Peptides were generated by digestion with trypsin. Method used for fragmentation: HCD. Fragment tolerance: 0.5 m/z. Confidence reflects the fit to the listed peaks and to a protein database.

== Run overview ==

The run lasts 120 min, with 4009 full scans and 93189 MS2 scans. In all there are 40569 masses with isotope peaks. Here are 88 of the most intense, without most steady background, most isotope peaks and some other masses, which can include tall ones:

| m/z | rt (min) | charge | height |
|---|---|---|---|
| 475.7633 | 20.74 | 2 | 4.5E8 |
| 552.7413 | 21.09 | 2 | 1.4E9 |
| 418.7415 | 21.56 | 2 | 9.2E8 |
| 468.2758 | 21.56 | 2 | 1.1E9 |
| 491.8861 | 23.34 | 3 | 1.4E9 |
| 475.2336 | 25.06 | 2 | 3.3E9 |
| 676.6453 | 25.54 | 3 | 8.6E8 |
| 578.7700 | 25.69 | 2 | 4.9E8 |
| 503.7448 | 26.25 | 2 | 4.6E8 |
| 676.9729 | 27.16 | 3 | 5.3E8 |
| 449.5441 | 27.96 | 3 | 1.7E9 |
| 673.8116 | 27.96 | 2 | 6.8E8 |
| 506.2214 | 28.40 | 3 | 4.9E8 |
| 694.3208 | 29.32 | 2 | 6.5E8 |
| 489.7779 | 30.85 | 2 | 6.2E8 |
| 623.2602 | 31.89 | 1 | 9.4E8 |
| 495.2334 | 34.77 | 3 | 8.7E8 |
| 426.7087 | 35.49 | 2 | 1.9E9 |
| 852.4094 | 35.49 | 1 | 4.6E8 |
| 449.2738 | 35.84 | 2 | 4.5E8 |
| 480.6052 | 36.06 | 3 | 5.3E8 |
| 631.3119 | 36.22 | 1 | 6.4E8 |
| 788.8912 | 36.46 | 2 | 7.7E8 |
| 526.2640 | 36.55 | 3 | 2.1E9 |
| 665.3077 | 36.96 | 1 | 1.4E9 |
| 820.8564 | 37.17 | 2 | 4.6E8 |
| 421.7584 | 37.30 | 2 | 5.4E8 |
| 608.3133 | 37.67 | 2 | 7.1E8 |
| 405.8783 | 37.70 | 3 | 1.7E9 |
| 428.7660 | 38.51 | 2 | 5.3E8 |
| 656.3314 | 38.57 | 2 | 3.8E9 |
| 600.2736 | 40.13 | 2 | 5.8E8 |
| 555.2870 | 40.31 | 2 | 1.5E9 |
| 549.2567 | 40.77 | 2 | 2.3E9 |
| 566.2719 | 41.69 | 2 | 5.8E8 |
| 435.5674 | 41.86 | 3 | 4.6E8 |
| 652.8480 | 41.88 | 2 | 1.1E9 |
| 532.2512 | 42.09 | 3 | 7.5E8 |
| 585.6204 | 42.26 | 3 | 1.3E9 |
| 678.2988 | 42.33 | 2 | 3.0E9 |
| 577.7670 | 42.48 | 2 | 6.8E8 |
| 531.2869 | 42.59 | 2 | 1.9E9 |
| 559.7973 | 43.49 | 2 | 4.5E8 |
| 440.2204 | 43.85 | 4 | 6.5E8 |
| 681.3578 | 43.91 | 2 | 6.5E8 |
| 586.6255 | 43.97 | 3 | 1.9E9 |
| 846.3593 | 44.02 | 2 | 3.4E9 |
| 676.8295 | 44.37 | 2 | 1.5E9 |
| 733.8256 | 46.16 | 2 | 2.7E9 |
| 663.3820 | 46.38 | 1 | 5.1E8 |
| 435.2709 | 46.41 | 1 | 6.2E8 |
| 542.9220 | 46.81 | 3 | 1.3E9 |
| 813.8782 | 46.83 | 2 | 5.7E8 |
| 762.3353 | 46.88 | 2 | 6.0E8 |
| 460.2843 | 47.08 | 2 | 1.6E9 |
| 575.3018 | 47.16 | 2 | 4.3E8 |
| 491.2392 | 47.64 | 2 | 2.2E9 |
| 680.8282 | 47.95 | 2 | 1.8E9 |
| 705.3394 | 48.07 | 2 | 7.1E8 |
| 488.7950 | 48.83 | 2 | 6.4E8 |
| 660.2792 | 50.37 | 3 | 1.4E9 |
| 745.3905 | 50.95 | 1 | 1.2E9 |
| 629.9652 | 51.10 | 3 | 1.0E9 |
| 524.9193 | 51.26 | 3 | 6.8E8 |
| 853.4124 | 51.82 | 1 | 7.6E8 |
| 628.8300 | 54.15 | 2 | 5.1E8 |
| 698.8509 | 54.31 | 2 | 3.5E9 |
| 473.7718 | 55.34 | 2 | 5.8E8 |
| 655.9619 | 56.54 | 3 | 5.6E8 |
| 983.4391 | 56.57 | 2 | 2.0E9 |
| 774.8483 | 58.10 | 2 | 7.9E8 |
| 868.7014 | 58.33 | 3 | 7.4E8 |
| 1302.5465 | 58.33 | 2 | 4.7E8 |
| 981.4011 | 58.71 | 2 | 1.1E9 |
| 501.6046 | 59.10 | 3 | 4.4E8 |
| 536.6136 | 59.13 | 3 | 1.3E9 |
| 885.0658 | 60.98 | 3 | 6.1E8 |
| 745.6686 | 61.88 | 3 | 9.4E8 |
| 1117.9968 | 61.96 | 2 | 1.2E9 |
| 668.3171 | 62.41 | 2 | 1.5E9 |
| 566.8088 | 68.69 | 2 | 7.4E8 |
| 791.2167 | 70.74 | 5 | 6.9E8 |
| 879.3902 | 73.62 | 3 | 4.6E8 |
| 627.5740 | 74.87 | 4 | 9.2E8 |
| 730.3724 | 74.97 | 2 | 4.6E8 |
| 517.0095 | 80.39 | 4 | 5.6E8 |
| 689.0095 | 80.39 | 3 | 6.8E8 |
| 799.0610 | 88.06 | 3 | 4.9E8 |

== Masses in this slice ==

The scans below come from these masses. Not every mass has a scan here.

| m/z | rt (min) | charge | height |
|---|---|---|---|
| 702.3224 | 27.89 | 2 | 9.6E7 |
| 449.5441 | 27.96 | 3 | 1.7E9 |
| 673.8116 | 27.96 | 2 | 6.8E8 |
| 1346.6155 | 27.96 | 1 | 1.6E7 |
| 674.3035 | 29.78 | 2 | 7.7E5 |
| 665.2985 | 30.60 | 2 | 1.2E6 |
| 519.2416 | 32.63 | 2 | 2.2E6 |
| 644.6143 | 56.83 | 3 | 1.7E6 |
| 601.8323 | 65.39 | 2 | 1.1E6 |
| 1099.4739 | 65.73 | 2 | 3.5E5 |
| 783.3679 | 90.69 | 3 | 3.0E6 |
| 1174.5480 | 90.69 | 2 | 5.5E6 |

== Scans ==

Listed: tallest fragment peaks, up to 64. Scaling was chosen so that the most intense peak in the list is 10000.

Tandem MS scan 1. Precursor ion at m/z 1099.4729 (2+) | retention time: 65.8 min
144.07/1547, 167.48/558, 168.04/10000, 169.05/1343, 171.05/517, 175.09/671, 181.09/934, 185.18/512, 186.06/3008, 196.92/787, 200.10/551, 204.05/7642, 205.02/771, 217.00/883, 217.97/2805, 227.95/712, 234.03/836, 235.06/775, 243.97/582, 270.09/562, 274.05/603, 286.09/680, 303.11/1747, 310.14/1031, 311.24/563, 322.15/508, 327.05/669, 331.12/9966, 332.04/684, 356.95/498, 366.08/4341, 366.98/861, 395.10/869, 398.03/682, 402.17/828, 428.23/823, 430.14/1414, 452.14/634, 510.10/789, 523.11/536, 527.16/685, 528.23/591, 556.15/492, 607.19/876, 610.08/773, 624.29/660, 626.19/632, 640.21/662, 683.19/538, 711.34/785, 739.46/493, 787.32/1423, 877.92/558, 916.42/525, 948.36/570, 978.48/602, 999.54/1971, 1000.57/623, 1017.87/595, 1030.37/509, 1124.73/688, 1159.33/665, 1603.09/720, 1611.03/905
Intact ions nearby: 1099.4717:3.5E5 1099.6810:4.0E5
What each peak is:
  200.10 b2-H2O
  217.00 y2-H2O
  217.97 b2
  303.11 a3
  331.12 b3
  395.10 y3
  402.17 a4
  430.14 b4
  452.14 y4
  527.16 b5
  610.08 y6
  626.19 b6
  711.34 a7
  739.46 b7
Potential peptides: {"C(cam)GLVPVLAENYENEGTGC(cam)TD": "near certain, 99%"}

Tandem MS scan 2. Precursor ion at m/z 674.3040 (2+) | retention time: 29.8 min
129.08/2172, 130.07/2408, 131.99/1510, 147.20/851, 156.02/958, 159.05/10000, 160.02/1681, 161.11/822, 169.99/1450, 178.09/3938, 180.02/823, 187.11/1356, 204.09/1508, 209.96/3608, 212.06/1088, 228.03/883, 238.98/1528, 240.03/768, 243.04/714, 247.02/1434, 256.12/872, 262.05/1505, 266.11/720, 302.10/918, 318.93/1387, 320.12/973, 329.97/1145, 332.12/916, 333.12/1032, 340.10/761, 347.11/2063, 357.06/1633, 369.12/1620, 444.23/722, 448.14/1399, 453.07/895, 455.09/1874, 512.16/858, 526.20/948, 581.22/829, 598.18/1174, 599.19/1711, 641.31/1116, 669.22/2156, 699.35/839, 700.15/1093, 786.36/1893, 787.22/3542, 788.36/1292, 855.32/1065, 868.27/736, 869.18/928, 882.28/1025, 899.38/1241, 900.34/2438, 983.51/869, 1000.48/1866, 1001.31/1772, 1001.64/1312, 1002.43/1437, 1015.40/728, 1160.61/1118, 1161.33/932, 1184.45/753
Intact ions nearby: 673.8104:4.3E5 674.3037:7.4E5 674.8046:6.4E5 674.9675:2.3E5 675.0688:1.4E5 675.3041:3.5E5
What each peak is:
  129.08 y1-H2O
  130.07 y1-NH3
  147.20 y1
  262.05 y2
  318.93 a2
  333.12 y3
  347.11 b2
  444.23 y4-H2O
  448.14 b3
  581.22 y10^2 or y5-H2O
  599.19 y5
  700.15 y6
  787.22 y7
  788.36 y7+i
  868.27 b7-H2O
  900.34 y8
  1015.40 b8
  1161.33 y10
  1184.45 b10-NH3
Potential peptides: {"WC(cam)TISTHEAN(deam)K": "near certain, 98%"}

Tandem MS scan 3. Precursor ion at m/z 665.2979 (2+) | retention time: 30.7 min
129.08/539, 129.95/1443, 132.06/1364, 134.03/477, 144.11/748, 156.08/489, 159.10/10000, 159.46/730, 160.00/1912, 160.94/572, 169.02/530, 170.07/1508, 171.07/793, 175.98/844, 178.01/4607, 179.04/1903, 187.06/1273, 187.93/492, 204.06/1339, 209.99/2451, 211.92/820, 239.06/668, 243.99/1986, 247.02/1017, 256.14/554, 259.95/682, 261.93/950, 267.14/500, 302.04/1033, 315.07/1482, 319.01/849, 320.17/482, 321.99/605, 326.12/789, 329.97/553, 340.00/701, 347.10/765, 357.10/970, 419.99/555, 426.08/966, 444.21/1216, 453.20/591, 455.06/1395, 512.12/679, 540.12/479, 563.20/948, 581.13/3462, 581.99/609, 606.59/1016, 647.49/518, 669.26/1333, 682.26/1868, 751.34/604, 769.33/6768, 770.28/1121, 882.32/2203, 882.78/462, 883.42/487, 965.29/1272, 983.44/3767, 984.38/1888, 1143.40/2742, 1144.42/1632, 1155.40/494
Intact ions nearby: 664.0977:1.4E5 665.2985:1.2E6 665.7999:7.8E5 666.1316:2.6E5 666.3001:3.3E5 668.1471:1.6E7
Compared with scan 2, this peptide measures about 18.01 Da lighter. The peaks in common include that scan's b2. Moved by the same mass: that scan's y2 to 243.99, y3 to 315.07, y5 to 581.13, y6 to 682.26, y7 to 769.33.
What each peak is:
  129.08 y1-H2O
  129.95 y1-NH3
  243.99 y2
  315.07 y3
  319.01 a2
  329.97 b2-NH3
  347.10 b2
  419.99 a3
  426.08 y4-H2O
  444.21 y4
  563.20 y5-H2O or y10-H2O^2
  581.13 y5
  581.99 y5+i
  682.26 y6
  751.34 y7-H2O
  769.33 y7
  770.28 y7+i
  882.32 y8
  965.29 y9-H2O
  983.44 y9
  984.38 y9+i
  1143.40 y10
  1144.42 y10+i
  1155.40 a10
Potential peptides: {"WC(cam)TISTHEAN(-nh3)K": "likely, 75%", "another sequence or form": "long shot, 25%"}

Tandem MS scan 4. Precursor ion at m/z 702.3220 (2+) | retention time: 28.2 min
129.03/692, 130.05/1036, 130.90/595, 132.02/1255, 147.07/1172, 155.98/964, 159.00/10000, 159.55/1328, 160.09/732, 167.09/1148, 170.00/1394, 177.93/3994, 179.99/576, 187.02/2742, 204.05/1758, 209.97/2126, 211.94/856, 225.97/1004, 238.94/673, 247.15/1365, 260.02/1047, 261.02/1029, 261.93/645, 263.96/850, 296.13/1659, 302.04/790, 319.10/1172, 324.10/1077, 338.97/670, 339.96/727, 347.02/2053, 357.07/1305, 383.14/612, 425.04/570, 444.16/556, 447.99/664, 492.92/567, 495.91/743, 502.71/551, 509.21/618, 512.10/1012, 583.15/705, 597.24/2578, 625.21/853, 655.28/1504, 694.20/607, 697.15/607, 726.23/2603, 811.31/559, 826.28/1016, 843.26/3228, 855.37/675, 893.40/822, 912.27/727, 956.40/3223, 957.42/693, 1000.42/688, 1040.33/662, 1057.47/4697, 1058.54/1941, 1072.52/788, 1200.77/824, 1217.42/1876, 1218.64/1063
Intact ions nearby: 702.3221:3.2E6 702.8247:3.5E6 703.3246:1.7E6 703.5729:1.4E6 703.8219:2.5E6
Compared with scan 2, the neutral mass is about 56.04 Da heavier. The peaks in common include scan 2's b2, b3 and y1. Moved by the same mass: that scan's y5 to 655.28, y7 to 843.26, y8 to 956.40, y10 to 1217.42.
What each peak is:
  129.03 y1-H2O
  130.05 y1-NH3
  147.07 y1
  319.10 a2
  347.02 b2
  444.16 y4-NH3
  447.99 b3
  655.28 y5
  826.28 y7-NH3
  843.26 y7
  956.40 y8
  957.42 y8+i
  1057.47 y9
  1058.54 y9+i
  1072.52 b8
  1217.42 y10
Potential peptides: {"WC(cam)TISTH(cam)EANK": "toss-up, 60%", "WC(cam)TISTHE(cam)ANK": "long shot, 10%", "another sequence or form": "long shot, 30%"}

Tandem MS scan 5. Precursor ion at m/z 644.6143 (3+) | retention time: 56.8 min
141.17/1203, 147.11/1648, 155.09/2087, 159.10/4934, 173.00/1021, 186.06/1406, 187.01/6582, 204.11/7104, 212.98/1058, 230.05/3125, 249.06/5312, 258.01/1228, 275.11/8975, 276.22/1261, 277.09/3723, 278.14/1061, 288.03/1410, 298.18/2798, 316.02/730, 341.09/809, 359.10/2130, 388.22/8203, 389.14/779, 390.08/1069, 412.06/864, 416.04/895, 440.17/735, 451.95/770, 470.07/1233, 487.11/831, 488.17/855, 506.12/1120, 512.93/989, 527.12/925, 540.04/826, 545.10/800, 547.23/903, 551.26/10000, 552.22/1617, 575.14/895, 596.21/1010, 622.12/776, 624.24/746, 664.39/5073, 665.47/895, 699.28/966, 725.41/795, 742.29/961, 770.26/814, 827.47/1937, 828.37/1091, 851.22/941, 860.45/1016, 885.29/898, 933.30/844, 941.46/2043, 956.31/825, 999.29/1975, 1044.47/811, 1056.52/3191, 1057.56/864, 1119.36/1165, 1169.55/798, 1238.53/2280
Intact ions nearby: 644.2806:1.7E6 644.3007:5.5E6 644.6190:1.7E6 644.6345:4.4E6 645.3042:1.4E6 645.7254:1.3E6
What each peak is:
  440.17 b8^2
  547.23 b5-H2O
  664.39 b6
  665.47 b6+i
Potential peptides: {"NYDGDVQSDSVAQGYGSLG": "toss-up, 55%", "another sequence or form": "toss-up, 45%"}

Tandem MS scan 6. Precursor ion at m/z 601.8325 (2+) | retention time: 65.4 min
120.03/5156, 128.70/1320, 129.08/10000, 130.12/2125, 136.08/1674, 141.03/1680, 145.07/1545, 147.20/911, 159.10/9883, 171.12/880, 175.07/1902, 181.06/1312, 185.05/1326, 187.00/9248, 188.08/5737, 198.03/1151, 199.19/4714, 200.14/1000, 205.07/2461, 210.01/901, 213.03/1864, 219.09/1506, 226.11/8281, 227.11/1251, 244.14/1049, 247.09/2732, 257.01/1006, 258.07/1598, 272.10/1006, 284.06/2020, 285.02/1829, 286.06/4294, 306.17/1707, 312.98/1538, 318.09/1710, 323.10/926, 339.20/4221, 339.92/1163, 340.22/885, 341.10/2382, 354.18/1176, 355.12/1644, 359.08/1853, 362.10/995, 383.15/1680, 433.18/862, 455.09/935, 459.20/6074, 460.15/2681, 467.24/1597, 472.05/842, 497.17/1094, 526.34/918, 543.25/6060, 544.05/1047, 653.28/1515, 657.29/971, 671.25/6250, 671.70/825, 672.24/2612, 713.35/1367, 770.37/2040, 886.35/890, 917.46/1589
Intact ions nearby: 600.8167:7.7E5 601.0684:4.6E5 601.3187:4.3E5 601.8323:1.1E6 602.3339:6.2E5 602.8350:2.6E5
What each peak is:
  120.03 Imm-F
  187.00 b2
  205.07 y1
  258.07 a3
  286.06 b3
  318.09 y2
  433.18 b4
  459.20 y7^2
  543.25 y4
  671.25 y5
  770.37 y6
  917.46 y7
Potential peptides: {"GEVFVKPQLW": "near certain, 99%"}

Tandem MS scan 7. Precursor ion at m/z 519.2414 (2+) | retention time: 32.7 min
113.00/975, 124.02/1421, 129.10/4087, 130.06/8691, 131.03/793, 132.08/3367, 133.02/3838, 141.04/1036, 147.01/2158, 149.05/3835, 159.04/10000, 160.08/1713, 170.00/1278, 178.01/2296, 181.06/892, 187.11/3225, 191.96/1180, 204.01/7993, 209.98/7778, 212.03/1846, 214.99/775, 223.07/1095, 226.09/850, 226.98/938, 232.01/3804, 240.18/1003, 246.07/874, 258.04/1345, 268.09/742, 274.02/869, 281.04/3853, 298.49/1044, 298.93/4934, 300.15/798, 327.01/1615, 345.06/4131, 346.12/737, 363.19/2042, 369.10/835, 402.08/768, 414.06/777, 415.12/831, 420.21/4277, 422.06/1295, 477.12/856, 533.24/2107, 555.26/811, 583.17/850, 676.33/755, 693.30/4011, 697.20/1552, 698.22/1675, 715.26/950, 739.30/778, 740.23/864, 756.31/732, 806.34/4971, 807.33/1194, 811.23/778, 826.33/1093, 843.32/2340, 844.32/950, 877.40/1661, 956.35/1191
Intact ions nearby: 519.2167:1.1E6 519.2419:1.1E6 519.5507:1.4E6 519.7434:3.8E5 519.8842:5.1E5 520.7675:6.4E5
What each peak is:
  129.10 y1-H2O
  130.06 y1-NH3
  133.02 a1
  147.01 y1
  204.01 a2
  214.99 b2-NH3
  232.01 b2
  327.01 b3-H2O
  345.06 b3
  363.19 y3
  402.08 y4-H2O
  420.21 y4
  477.12 a4
  533.24 y5
  676.33 y6-NH3
  693.30 y6
  806.34 y7
  807.33 y7+i
  877.40 y8
Potential peptides: {"C(cam)ALC(cam)IGSEK": "near certain, 99%"}

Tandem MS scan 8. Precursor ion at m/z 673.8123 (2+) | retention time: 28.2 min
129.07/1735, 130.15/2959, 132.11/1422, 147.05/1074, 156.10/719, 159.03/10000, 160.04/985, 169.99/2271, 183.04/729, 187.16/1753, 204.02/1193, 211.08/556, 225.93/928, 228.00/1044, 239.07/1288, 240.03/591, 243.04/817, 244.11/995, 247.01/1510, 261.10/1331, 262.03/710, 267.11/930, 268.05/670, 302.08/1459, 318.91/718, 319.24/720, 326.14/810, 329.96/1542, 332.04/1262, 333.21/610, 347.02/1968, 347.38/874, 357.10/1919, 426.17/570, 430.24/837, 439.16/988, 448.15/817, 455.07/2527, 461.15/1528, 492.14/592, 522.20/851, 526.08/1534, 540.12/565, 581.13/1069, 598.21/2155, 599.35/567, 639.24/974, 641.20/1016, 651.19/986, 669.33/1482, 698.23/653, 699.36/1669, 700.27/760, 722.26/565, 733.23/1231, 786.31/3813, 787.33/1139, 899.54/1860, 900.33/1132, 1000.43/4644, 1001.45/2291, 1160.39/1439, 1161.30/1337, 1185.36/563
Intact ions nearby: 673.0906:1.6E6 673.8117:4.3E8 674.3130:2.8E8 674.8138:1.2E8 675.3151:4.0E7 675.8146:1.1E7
Compared with scan 2, this peptide measures about 0.98 Da lighter. Shared peaks include scan 2's b2, b3 and y1.
What each peak is:
  129.07 y1-H2O
  147.05 y1
  243.04 y2-H2O
  244.11 y2-NH3
  261.10 y2
  319.24 a2
  332.04 y3
  347.02 b2
  448.15 b3
  461.15 y4
  598.21 y5
  599.35 y5+i
  699.36 y6
  700.27 y6+i
  786.31 y7
  787.33 y7+i
  899.54 y8
  1000.43 y9
  1001.45 y9+i
  1160.39 y10
  1161.30 y10+i
Potential peptides: {"WC(cam)TISTHEANK": "near certain, 99%"}

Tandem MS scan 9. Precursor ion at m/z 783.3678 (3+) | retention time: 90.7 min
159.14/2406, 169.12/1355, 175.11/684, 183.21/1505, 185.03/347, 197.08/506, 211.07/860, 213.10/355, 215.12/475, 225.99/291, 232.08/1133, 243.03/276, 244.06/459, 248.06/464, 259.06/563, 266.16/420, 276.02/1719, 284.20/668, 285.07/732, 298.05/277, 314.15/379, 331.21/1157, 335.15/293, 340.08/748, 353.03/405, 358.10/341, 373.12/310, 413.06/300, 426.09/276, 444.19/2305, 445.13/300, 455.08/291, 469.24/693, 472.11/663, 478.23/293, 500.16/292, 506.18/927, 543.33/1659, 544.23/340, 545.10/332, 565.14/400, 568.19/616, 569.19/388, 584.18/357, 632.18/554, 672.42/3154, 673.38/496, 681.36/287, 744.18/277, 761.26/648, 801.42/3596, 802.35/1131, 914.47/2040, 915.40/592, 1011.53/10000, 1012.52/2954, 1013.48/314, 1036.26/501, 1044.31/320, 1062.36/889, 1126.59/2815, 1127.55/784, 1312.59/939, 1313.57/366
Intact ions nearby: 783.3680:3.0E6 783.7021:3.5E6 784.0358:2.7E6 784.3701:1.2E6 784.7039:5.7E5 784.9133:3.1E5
What each peak is:
  159.14 Imm-W
  175.11 y1
  215.12 y2-NH3
  232.08 y2
  248.06 a2
  276.02 b2
  314.15 y3-NH3
  331.21 y3
  373.12 b3
  444.19 y4 or a4
  472.11 b4
  506.18 y9^2
  543.33 y5
  544.23 y5+i
  672.42 y6
  673.38 y6+i
  801.42 y7
  802.35 y7+i
  914.47 y8
  915.40 y8+i
  1011.53 y9
  1012.52 y9+i
  1036.26 b9
  1126.59 y10
  1127.55 y10+i
  1312.59 y11
  1313.57 y11+i
Potential peptides: {"DC(cam)PVSSFNEWDPLEEVIVGR": "near certain, 99%"}

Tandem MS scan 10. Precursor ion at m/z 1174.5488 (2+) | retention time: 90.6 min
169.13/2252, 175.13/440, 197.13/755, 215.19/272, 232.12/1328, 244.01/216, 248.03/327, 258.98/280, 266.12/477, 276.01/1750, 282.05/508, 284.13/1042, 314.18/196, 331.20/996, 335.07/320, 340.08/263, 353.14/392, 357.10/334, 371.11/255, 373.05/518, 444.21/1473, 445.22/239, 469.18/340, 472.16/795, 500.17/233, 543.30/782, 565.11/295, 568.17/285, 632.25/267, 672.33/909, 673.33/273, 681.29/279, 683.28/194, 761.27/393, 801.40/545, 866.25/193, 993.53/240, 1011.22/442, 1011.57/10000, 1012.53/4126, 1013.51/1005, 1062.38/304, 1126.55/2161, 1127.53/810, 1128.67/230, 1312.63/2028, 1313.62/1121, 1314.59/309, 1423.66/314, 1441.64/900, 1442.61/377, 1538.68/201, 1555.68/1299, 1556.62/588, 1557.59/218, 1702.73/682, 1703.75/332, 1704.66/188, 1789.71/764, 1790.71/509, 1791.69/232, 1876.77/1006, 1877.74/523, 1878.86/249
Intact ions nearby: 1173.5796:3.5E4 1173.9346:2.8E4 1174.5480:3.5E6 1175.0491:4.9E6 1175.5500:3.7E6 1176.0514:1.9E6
Same neutral mass as scan 9, at another charge and at about the same time. Shared peaks include scan 9's y2, y3, y5, y6, y7, y9, y10 and y11.
What each peak is:
  175.13 y1
  215.19 y2-NH3
  232.12 y2
  248.03 a2
  258.98 b2-NH3
  276.01 b2
  314.18 y3-NH3
  331.20 y3
  373.05 b3
  444.21 y4
  445.22 y4+i
  472.16 b4
  543.30 y5
  672.33 y6
  673.33 y6+i
  801.40 y7
  993.53 y9-H2O
  1011.57 y9
  1012.53 y9+i
  1126.55 y10
  1127.53 y10+i
  1312.63 y11
  1313.62 y11+i
  1423.66 y12-H2O
  1441.64 y12
  1442.61 y12+i
  1538.68 y13-NH3
  1555.68 y13
  1556.62 y13+i
  1702.73 y14
  1703.75 y14+i
  1789.71 y15
  1790.71 y15+i
  1876.77 y16
  1877.74 y16+i
Potential peptides: {"DC(cam)PVSSFNEWDPLEEVIVGR": "near certain, 99%"}

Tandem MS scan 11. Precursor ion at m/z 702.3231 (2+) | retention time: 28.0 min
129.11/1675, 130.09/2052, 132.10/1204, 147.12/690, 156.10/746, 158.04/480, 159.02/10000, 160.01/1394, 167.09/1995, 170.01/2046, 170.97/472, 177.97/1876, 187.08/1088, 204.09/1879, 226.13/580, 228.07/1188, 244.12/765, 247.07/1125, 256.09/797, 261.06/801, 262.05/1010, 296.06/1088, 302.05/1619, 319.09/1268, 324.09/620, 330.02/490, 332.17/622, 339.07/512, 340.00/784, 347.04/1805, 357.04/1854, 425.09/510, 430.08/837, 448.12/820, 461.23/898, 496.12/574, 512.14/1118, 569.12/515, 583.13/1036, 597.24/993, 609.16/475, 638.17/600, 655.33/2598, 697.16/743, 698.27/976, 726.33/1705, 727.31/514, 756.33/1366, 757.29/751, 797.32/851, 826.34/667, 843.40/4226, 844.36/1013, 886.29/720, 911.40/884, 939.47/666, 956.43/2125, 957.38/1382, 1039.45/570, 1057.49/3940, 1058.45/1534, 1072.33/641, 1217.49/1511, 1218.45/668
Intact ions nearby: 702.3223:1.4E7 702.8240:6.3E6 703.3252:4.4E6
Against scan 8, this peptide measures about 57.02 Da heavier. The peaks in common include that scan's b2, b3, y1, y2, y3 and y4. Shifted by that mass: scan 8's y5 to 655.33, y6 to 756.33, y7 to 843.40, y8 to 956.43, y9 to 1057.49.
What each peak is:
  129.11 y1-H2O
  130.09 y1-NH3
  147.12 y1
  244.12 y2-NH3
  261.06 y2
  319.09 a2
  330.02 b2-NH3
  332.17 y3
  347.04 b2
  430.08 b3-H2O
  448.12 b3
  461.23 y4
  609.16 y10^2
  638.17 y5-NH3
  655.33 y5
  756.33 y6
  757.29 y6+i
  826.34 y7-NH3
  843.40 y7
  844.36 y7+i
  939.47 y8-NH3
  956.43 y8
  957.38 y8+i
  1039.45 y9-H2O
  1057.49 y9
  1058.45 y9+i
  1072.33 b8
  1217.49 y10
  1218.45 y10+i
Potential peptides: {"WC(cam)TISTH(cam)EANK": "likely, 70%", "WC(cam)TISTHE(cam)ANK": "long shot, 5%", "another sequence or form": "long shot, 25%"}

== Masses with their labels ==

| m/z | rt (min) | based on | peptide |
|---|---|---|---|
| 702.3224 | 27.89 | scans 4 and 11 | WC(cam)TISTH(cam)EANK (uncertain) |
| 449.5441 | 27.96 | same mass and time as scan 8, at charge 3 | WC(cam)TISTHEANK |
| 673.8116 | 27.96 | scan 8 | WC(cam)TISTHEANK |
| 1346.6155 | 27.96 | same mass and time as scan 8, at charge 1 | WC(cam)TISTHEANK |
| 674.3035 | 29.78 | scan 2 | WC(cam)TISTHEAN(deam)K |
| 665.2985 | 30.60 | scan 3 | WC(cam)TISTHEAN(-nh3)K (uncertain) |
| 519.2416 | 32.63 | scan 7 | C(cam)ALC(cam)IGSEK |
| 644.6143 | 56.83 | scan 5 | NYDGDVQSDSVAQGYGSLG (uncertain) |
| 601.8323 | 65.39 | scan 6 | GEVFVKPQLW |
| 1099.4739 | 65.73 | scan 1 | C(cam)GLVPVLAENYENEGTGC(cam)TD |
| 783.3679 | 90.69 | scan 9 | DC(cam)PVSSFNEWDPLEEVIVGR |
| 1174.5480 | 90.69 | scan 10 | DC(cam)PVSSFNEWDPLEEVIVGR |